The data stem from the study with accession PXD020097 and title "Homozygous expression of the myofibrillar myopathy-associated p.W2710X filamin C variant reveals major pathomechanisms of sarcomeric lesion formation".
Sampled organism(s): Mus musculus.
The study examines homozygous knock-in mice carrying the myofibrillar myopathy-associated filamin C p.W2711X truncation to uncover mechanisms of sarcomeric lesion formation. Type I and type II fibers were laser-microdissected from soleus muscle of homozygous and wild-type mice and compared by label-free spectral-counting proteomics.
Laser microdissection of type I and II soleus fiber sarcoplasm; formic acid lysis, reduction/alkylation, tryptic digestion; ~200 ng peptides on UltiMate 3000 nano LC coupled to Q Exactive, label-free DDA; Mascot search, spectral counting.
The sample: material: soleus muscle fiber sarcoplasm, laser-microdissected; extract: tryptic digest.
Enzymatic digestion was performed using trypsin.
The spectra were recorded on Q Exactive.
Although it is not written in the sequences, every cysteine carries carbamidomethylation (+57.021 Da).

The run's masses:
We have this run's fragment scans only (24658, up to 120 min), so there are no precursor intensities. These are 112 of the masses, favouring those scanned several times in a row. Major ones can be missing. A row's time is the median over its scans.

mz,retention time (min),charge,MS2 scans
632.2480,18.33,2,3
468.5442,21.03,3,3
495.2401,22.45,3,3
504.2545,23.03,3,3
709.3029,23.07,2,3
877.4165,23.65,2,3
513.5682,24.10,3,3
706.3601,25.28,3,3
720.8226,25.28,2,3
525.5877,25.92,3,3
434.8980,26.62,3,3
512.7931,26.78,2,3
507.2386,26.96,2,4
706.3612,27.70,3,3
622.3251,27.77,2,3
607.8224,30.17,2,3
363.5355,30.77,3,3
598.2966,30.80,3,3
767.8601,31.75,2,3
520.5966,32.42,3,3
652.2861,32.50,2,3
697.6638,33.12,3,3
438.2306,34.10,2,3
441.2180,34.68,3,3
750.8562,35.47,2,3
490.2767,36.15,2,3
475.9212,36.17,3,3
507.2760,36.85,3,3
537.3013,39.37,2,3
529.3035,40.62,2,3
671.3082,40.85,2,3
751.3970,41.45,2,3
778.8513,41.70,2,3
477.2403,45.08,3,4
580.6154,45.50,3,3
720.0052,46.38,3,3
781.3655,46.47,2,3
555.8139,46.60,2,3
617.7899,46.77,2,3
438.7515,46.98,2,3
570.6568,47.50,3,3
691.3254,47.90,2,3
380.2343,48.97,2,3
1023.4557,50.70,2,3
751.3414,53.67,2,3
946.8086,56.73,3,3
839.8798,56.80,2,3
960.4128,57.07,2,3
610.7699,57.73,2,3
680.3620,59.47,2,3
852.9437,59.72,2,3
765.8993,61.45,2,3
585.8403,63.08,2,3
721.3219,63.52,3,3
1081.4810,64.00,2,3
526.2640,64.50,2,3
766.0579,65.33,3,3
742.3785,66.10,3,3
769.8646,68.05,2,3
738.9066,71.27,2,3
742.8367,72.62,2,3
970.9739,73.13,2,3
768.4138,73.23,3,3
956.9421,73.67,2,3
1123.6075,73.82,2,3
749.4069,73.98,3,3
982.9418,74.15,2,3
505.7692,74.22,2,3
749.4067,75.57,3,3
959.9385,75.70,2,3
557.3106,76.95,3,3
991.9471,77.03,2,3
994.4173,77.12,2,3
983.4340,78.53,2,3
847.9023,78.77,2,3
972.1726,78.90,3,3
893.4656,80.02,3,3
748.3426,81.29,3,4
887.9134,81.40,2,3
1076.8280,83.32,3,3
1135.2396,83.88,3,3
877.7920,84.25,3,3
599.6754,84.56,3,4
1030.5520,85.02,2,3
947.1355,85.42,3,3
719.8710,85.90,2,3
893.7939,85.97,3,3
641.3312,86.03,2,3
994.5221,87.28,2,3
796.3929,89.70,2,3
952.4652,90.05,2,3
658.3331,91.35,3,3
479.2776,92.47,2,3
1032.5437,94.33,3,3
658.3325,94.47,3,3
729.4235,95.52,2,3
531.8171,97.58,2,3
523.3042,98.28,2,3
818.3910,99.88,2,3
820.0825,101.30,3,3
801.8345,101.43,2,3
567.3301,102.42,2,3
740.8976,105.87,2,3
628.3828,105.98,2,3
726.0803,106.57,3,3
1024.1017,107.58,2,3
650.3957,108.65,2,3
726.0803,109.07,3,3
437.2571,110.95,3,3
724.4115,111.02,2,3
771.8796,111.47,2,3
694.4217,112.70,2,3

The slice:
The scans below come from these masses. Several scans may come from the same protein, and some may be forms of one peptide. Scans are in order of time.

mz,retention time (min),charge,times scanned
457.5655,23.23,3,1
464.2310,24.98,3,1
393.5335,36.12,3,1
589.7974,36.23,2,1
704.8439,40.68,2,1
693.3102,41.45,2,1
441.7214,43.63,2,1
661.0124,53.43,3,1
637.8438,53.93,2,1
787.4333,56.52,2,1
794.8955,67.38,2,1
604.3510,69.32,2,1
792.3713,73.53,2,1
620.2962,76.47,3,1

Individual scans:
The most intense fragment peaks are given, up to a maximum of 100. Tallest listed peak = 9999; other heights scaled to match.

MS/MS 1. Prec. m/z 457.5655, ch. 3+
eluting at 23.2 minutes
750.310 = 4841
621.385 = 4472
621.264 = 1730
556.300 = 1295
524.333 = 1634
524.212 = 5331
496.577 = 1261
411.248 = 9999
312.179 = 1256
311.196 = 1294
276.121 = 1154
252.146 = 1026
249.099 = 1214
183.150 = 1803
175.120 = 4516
Best candidate: GEEHAPEPIVHR
Confidence: almost certain, 99%
Assigned peaks: 175.120 is y1+, 312.179 is y2+, 411.248 is y3+, 524.333 is y4+, 621.385 is y5+, 311.196 is y5++, 524.212 is b5+, 621.264 is b6+, 750.310 is b7+

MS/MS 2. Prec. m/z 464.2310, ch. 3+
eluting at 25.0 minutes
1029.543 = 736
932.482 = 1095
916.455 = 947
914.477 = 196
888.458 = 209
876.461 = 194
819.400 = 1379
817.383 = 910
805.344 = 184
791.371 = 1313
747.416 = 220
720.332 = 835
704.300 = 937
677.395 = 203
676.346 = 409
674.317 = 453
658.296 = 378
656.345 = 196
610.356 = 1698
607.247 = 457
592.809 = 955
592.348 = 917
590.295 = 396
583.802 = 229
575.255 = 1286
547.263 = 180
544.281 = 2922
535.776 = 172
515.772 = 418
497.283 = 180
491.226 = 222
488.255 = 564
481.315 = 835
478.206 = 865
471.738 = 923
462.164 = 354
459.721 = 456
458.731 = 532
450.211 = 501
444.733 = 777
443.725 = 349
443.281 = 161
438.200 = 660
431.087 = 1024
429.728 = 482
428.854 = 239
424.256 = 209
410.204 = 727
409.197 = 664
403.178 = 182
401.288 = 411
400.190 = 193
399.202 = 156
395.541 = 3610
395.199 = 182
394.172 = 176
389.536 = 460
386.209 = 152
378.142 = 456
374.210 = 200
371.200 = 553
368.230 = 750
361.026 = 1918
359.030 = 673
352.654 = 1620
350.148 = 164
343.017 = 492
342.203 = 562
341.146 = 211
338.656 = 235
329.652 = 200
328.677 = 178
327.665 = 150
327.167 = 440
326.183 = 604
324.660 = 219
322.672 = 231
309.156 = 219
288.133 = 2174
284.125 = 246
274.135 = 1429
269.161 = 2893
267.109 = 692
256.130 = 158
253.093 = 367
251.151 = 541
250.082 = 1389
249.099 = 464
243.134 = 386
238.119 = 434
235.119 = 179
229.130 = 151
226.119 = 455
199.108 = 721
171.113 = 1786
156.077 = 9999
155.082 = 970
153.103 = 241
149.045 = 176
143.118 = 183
Best candidate: unassigned

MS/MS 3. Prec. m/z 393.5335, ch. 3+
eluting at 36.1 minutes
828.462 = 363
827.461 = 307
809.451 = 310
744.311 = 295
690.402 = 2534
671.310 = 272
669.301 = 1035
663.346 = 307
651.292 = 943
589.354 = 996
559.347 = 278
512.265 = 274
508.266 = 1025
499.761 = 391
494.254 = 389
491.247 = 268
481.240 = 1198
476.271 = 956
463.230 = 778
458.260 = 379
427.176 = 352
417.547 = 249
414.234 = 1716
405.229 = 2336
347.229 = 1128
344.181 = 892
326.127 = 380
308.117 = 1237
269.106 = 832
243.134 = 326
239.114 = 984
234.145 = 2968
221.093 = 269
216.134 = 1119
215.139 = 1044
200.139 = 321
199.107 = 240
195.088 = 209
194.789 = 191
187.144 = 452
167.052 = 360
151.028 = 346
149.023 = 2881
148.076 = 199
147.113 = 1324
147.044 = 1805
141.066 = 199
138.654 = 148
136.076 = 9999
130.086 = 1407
Best candidate: YGMHTLEISK
Confidence: almost certain, 99%
Assigned peaks: 147.113 is y1+, 234.145 is y2+, 347.229 is y3+, 476.271 is y4+, 589.354 is y5+, 690.402 is y6+, 827.461 is y7+, 414.234 is y7++, 508.266 is y9++, 221.093 is b2+, 130.086 is y1-NH3+, 216.134 is y2-H2O+, 458.260 is y4-H2O+, 809.451 is y7-H2O+, 405.229 is y7-H2O++, 187.144 is int. TL-CO, 215.139 is int. TL, 239.114 is int. HT, 243.134 is int. LE, 269.106 is int. MH, 326.127 is int. GMH, 344.181 is int. TLE, 427.176 is int. GMHT, 481.240 is int. HTLE, 136.076 is imm Y

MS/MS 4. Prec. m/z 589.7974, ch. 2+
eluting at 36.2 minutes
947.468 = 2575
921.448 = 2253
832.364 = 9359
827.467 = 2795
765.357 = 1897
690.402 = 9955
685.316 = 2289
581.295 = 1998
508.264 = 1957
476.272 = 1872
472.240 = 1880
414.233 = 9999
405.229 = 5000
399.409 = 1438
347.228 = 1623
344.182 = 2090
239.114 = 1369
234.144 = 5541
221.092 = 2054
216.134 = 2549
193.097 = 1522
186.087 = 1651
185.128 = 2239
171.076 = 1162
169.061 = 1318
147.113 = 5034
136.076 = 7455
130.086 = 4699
The same neutral mass as scan 3, in a different charge state and at about the same time. Shared peaks include scan 3's y1+, y2+, y3+, y4+, y6+, y7+, y7++ and y9++.
Best candidate: YGMHTLEISK
Confidence: almost certain, 99%
Assigned peaks: 147.113 is y1+, 234.144 is y2+, 347.228 is y3+, 476.272 is y4+, 690.402 is y6+, 827.467 is y7+, 414.233 is y7++, 508.264 is y9++, 221.092 is b2+, 832.364 is b7+, 130.086 is y1-NH3+, 216.134 is y2-H2O+, 405.229 is y7-H2O++, 685.316 is b6-H2O+, 193.097 is a2+, 239.114 is int. HT, 344.182 is int. TLE, 136.076 is imm Y

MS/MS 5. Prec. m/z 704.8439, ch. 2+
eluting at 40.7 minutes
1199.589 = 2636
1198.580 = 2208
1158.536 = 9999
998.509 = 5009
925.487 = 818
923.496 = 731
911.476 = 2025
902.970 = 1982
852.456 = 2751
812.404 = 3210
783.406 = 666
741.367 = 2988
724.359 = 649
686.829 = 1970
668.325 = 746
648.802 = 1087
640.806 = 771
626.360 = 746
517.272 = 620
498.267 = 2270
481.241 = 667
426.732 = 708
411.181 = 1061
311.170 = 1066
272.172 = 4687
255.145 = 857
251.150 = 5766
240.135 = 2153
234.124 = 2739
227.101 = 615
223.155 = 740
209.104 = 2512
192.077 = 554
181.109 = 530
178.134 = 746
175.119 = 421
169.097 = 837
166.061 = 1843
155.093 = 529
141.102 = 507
Best candidate: LHCSVAGWPEPR
Confidence: almost certain, 99%
Assigned peaks: 175.119 is y1+, 272.172 is y2+, 498.267 is y4+, 741.367 is y6+, 812.404 is y7+, 911.476 is y8+, 998.509 is y9+, 1158.536 is y10+, 251.150 is b2+, 411.181 is b3+, 668.325 is b6+, 255.145 is y2-NH3+, 481.241 is y4-NH3+, 223.155 is a2+, 227.101 is int. PE

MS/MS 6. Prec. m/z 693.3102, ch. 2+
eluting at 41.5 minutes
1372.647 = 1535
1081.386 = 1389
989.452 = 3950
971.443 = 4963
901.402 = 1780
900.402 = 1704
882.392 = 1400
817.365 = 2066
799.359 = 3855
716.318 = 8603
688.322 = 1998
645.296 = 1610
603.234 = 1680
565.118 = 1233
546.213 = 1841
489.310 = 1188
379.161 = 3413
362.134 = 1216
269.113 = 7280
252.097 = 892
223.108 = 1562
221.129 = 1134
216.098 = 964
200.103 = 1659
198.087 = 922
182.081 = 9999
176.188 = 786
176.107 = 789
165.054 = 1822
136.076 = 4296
Best candidate: FTCHGLTTAQSY
Confidence: almost certain, 99%
Assigned peaks: 182.081 is y1+, 269.113 is y2+, 546.213 is b4+, 603.234 is b5+, 716.318 is b6+, 817.365 is b7+, 989.452 is b9+, 379.161 is y3-H2O+, 799.359 is b7-H2O+, 900.402 is b8-H2O+, 971.443 is b9-H2O+, 221.129 is a2+, 688.322 is a6+, 198.087 is int. QS-H2O, 200.103 is int. AQ, 216.098 is int. QS, 136.076 is imm Y, 901.402 is b8-H2O+ 13C

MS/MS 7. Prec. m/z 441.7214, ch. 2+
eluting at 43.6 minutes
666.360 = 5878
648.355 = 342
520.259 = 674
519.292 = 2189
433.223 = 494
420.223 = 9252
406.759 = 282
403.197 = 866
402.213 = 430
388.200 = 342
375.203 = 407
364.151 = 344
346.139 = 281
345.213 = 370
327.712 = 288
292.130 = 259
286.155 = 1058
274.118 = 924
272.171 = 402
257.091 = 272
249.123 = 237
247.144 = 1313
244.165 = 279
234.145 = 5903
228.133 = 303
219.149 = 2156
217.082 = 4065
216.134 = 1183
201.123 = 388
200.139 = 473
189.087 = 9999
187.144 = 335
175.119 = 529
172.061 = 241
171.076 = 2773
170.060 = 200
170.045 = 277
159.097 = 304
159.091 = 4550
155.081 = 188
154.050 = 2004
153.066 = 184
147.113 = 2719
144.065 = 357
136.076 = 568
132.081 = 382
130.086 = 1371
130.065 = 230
Best candidate: SEFVWSK
Confidence: almost certain, 99%
Assigned peaks: 147.113 is y1+, 234.145 is y2+, 420.223 is y3+, 519.292 is y4+, 666.360 is y5+, 217.082 is b2+, 364.151 is b3+, 130.086 is y1-NH3+, 216.134 is y2-H2O+, 402.213 is y3-H2O+, 403.197 is y3-NH3+, 648.355 is y5-H2O+, 346.139 is b3-H2O+, 189.087 is a2+, 219.149 is int. FV-CO, 247.144 is int. FV, 274.118 is int. WS, 286.155 is int. VW, 433.223 is int. FVW, 159.091 is imm W

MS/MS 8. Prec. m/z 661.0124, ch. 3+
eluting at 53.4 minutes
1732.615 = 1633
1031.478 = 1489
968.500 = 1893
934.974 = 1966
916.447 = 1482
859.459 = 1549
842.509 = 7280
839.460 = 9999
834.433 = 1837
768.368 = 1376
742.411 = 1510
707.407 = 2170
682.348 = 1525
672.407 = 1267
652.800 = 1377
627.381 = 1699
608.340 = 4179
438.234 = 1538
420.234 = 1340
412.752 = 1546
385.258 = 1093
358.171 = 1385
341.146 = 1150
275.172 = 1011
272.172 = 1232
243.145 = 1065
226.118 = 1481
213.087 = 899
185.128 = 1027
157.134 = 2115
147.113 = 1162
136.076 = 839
Best candidate: IAETEQNKVEPDELLPR
Confidence: almost certain, 99%
Assigned peaks: 272.172 is y2+, 385.258 is y3+, 627.381 is y5+, 742.411 is y6+, 839.460 is y7+, 420.234 is y7++, 968.500 is y8+, 834.433 is y14++, 185.128 is b2+, 157.134 is a2+

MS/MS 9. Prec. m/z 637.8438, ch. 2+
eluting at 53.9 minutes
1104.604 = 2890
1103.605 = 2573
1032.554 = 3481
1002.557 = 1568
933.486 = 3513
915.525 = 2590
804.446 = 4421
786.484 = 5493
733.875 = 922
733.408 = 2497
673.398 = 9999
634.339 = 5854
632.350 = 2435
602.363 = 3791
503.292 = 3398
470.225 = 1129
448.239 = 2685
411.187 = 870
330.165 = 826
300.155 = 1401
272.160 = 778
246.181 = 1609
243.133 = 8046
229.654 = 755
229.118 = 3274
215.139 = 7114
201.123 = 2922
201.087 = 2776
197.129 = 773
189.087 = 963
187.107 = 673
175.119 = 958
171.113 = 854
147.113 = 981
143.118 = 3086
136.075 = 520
Best candidate: LEVEAVSVSDVK
Confidence: almost certain, 99%
Assigned peaks: 147.113 is y1+, 246.181 is y2+, 448.239 is y4+, 634.339 is y6+, 733.408 is y7+, 804.446 is y8+, 933.486 is y9+, 1032.554 is y10+, 243.133 is b2+, 215.139 is a2+, 143.118 is int. AV-CO, 171.113 is int. AV, 187.107 is int. VS, 201.087 is int. EA, 201.123 is int. EV-CO, 229.118 is int. EV, 300.155 is int. VEA

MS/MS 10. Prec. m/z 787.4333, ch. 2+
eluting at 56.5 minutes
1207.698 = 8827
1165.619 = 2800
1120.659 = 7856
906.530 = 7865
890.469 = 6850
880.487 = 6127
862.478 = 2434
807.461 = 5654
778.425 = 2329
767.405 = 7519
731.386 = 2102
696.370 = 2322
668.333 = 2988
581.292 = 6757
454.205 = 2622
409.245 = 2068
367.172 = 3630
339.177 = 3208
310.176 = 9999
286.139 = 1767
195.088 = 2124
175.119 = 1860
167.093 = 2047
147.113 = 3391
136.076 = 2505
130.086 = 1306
Best candidate: ATGHSTLVLIGDVYK
Confidence: almost certain, 99%
Assigned peaks: 147.113 is y1+, 310.176 is y2+, 409.245 is y3+, 581.292 is y5+, 807.461 is y7+, 906.530 is y8+, 1120.659 is y10+, 1207.698 is y11+, 367.172 is b4+, 454.205 is b5+, 668.333 is b7+, 767.405 is b8+, 880.487 is b9+, 1165.619 is b12+, 130.086 is y1-NH3+, 862.478 is b9-H2O+, 339.177 is a4+, 778.425 is precursor-H2O++, 167.093 is int. GH-CO, 195.088 is int. GH, 286.139 is int. IGD, 136.076 is imm Y

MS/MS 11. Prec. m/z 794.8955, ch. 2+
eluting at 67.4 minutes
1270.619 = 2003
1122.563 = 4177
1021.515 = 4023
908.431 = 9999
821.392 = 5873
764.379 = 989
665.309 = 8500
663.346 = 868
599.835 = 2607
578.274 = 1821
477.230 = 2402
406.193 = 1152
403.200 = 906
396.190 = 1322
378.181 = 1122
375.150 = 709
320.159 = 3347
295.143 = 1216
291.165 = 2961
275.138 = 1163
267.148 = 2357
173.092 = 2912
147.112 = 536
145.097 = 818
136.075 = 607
Best candidate: TAFFTISGVSTADSGK
Confidence: almost certain, 99%
Assigned peaks: 147.112 is y1+, 291.165 is y3+, 406.193 is y4+, 477.230 is y5+, 578.274 is y6+, 665.309 is y7+, 764.379 is y8+, 821.392 is y9+, 908.431 is y10+, 1021.515 is y11+, 1122.563 is y12+, 173.092 is b2+, 320.159 is b3+, 663.346 is b6-H2O+, 145.097 is a2+, 267.148 is int. FF-CO, 295.143 is int. FF, 375.150 is int. STAD, 378.181 is int. FFT-H2O, 396.190 is int. FFT

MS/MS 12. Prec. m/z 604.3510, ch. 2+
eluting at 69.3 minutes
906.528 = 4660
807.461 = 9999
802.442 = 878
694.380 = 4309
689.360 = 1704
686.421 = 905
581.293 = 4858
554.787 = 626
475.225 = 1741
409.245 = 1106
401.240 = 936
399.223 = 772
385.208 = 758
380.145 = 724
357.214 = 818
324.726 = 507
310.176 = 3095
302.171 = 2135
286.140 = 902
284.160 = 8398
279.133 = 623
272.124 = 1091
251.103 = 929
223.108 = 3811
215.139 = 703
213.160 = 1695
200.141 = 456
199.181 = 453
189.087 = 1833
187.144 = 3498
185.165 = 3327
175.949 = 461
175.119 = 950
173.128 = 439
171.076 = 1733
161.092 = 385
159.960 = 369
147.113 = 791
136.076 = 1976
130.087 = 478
Relative to scan 10, the neutral mass is about 366.16 Da lighter. Recurring here: that scan's y1+, y2+, y3+, y5+, y7+ and y8+. Moved by the same mass: that scan's b7+ to 302.171 (b3+ here), b8+ to 401.240 (b4+ here).
Best candidate: STLVLIGDVYK
Confidence: almost certain, 99%
Assigned peaks: 147.113 is y1+, 310.176 is y2+, 409.245 is y3+, 581.293 is y5+, 694.380 is y6+, 807.461 is y7+, 906.528 is y8+, 189.087 is b2+, 302.171 is b3+, 401.240 is b4+, 130.087 is y1-NH3+, 171.076 is b2-H2O+, 284.160 is b3-H2O+, 161.092 is a2+, 185.165 is int. LV-CO, 187.144 is int. TL-CO, 213.160 is int. LV, 215.139 is int. TL, 272.124 is int. GDV, 286.140 is int. IGD, 385.208 is int. IGDV, 399.223 is int. LIGD, 136.076 is imm Y

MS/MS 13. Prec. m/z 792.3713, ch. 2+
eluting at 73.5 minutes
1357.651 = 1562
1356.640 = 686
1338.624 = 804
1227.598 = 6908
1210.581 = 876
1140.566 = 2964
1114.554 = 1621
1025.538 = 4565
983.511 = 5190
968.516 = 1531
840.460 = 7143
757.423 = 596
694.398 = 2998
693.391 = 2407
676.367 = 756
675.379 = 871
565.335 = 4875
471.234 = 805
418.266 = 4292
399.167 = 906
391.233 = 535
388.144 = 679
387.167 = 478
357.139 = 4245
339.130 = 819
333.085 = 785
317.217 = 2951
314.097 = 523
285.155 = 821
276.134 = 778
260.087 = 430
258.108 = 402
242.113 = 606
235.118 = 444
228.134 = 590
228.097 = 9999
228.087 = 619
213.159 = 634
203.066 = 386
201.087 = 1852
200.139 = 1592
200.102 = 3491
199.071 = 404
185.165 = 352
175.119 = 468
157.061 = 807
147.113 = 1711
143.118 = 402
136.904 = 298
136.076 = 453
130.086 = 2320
Best candidate: (fo)-AGAESDGQFQFTGIK
Confidence: highly likely, 85%
Assigned peaks: 147.113 is y1+, 317.217 is y3+, 418.266 is y4+, 565.335 is y5+, 693.391 is y6+, 840.460 is y7+, 968.516 is y8+, 1025.538 is y9+, 1140.566 is y10+, 1227.598 is y11+, 1356.640 is y12+, 157.061 is b2+, 228.097 is b3+, 357.139 is b4+, 130.086 is y1-NH3+, 675.379 is y6-H2O+, 676.367 is y6-NH3+, 1210.581 is y11-NH3+, 1338.624 is y12-H2O+, 339.130 is b4-H2O+, 200.102 is a3+, 201.087 is int. AE, 203.066 is int. SD, 258.108 is int. GAE, 260.087 is int. SDG, 276.134 is int. QF, 388.144 is int. SDGQ

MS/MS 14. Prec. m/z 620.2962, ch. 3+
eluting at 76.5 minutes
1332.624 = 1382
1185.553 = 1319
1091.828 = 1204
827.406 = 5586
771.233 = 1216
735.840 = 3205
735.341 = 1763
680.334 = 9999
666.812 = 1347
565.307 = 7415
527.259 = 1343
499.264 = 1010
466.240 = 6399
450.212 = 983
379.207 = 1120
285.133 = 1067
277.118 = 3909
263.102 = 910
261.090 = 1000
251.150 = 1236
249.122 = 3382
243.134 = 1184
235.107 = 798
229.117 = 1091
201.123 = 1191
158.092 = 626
Best candidate: FEIHFDDKFDVSFGR
Confidence: almost certain, 99%
Assigned peaks: 379.207 is y3+, 466.240 is y4+, 565.307 is y5+, 680.334 is y6+, 827.406 is y7+, 1185.553 is y10+, 1332.624 is y11+, 666.812 is y11++, 735.341 is y12++, 277.118 is b2+, 527.259 is b4+, 158.092 is y1-NH3+, 249.122 is a2+, 499.264 is a4+, 235.107 is int. SF, 243.134 is int. EI, 251.150 is int. IH, 263.102 is int. FD, 285.133 is int. HF

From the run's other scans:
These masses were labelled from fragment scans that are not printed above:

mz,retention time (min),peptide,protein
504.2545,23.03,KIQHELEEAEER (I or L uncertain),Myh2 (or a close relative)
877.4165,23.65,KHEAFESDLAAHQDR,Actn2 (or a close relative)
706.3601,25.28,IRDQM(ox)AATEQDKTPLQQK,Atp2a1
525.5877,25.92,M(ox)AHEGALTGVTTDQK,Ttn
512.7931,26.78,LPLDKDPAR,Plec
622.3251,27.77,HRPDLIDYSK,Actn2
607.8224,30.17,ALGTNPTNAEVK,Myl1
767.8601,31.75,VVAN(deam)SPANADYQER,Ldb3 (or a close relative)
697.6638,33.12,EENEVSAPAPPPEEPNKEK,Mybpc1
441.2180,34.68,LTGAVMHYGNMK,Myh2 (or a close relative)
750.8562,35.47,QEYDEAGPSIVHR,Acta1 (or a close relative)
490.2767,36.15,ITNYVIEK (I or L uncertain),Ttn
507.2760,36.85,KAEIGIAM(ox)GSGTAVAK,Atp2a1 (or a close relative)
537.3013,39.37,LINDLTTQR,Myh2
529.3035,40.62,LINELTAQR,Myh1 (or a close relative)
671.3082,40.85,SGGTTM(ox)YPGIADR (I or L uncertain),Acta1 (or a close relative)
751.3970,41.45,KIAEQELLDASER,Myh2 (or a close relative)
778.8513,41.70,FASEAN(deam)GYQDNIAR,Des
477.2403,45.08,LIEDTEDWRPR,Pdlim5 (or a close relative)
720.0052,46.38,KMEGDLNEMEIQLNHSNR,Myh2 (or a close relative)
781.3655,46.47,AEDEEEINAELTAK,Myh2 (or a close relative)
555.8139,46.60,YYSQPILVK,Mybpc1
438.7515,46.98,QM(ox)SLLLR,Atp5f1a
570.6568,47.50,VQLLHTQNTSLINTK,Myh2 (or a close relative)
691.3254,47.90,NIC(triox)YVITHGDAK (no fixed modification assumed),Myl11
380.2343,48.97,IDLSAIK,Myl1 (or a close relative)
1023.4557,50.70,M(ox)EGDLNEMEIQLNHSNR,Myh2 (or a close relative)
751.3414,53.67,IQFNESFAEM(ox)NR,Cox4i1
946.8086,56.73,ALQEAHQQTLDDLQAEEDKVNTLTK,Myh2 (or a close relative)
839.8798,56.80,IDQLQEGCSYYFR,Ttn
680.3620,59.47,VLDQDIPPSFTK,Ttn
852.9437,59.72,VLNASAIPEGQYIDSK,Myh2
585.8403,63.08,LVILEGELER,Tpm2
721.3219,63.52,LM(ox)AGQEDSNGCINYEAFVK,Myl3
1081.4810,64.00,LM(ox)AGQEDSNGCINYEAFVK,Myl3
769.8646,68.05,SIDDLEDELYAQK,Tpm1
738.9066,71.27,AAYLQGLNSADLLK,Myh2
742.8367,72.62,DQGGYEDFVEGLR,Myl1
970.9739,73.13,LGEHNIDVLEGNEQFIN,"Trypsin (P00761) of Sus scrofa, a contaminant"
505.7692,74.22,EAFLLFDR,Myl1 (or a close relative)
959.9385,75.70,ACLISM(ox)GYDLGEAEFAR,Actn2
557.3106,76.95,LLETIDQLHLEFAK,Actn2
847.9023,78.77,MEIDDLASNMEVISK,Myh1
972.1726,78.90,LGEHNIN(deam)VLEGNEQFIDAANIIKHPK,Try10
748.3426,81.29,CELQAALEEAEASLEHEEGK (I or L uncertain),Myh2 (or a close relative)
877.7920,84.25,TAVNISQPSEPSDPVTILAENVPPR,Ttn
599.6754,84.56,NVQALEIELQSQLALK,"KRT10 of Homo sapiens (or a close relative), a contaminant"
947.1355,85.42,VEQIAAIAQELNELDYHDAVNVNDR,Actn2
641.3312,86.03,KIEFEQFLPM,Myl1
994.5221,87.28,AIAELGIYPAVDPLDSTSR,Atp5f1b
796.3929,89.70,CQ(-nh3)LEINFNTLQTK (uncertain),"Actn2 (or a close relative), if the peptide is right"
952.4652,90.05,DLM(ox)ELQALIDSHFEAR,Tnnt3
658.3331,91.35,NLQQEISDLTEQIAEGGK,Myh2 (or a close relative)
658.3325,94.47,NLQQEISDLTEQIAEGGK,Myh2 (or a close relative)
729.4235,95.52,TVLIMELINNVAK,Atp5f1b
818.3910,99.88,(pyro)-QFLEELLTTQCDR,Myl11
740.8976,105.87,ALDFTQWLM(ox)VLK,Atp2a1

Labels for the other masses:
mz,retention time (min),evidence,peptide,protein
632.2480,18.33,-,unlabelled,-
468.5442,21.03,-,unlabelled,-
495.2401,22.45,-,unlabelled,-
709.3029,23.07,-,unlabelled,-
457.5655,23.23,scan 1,GEEHAPEPIVHR,Cmya5
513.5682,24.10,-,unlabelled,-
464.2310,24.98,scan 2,unlabelled,-
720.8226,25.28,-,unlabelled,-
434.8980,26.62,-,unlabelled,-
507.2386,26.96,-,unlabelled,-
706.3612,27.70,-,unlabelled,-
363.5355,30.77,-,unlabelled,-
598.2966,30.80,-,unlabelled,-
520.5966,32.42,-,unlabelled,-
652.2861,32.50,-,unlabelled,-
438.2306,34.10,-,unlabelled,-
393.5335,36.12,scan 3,YGMHTLEISK,Myom1
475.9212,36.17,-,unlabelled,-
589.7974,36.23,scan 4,YGMHTLEISK,Myom1
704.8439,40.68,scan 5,LHCSVAGWPEPR,Myom1
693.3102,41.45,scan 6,FTCHGLTTAQSY,Myom1
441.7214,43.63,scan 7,SEFVWSK,Myom1
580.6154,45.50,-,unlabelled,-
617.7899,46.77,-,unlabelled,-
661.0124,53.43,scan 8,IAETEQNKVEPDELLPR,a variant or close relative of Cmya5
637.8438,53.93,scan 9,LEVEAVSVSDVK,Cmya5
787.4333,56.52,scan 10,ATGHSTLVLIGDVYK,Myom1
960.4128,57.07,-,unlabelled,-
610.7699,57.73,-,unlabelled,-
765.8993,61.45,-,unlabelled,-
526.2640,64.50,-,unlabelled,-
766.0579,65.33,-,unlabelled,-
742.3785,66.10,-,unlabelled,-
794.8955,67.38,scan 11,TAFFTISGVSTADSGK,Myom1
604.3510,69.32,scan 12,STLVLIGDVYK,Myom1
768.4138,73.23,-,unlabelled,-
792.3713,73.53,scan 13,(fo)-AGAESDGQFQFTGIK,Atp5mk
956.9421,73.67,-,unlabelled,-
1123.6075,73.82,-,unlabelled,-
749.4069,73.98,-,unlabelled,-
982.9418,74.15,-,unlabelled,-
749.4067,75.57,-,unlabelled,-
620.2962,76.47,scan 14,FEIHFDDKFDVSFGR,Myom1
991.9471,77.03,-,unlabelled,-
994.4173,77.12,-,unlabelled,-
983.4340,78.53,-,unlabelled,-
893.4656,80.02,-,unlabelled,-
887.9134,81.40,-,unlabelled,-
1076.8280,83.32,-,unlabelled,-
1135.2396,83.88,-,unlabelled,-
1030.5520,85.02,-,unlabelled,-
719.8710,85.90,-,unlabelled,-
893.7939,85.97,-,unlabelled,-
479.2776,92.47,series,"probably an ethoxylated polymer, one of a series 44.026 Da apart in neutral mass",-
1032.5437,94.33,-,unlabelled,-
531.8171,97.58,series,"probably an ethoxylated polymer, one of a series 44.026 Da apart in neutral mass",-
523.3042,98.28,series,"probably an ethoxylated polymer, one of a series 44.026 Da apart in neutral mass",-
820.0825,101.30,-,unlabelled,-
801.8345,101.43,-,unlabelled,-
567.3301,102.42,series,"probably an ethoxylated polymer, one of a series 44.026 Da apart in neutral mass",-
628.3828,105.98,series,"probably an ethoxylated polymer, one of a series 44.026 Da apart in neutral mass",-
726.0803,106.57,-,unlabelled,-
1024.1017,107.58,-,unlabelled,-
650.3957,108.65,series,"probably an ethoxylated polymer, one of a series 44.026 Da apart in neutral mass",-
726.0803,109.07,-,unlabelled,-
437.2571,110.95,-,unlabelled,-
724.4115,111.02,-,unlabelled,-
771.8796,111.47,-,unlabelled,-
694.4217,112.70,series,"probably an ethoxylated polymer, one of a series 44.026 Da apart in neutral mass",-

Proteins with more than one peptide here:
- Scans 1, 8 and 9: 3 peptides of Cardiomyopathy-associated protein 5 (Cmya5, Q70KF4) or of its close relatives.
- Scans 3, 4, 5, 6, 7, 10, 11, 12 and 14: 8 peptides of Myomesin-1 (Myom1, Q62234). These scans cover residues 277-288, 313-322, 383-397, 776-787, 1149-1155, 1307-1321 and 1610-1625 of its 1667 residues.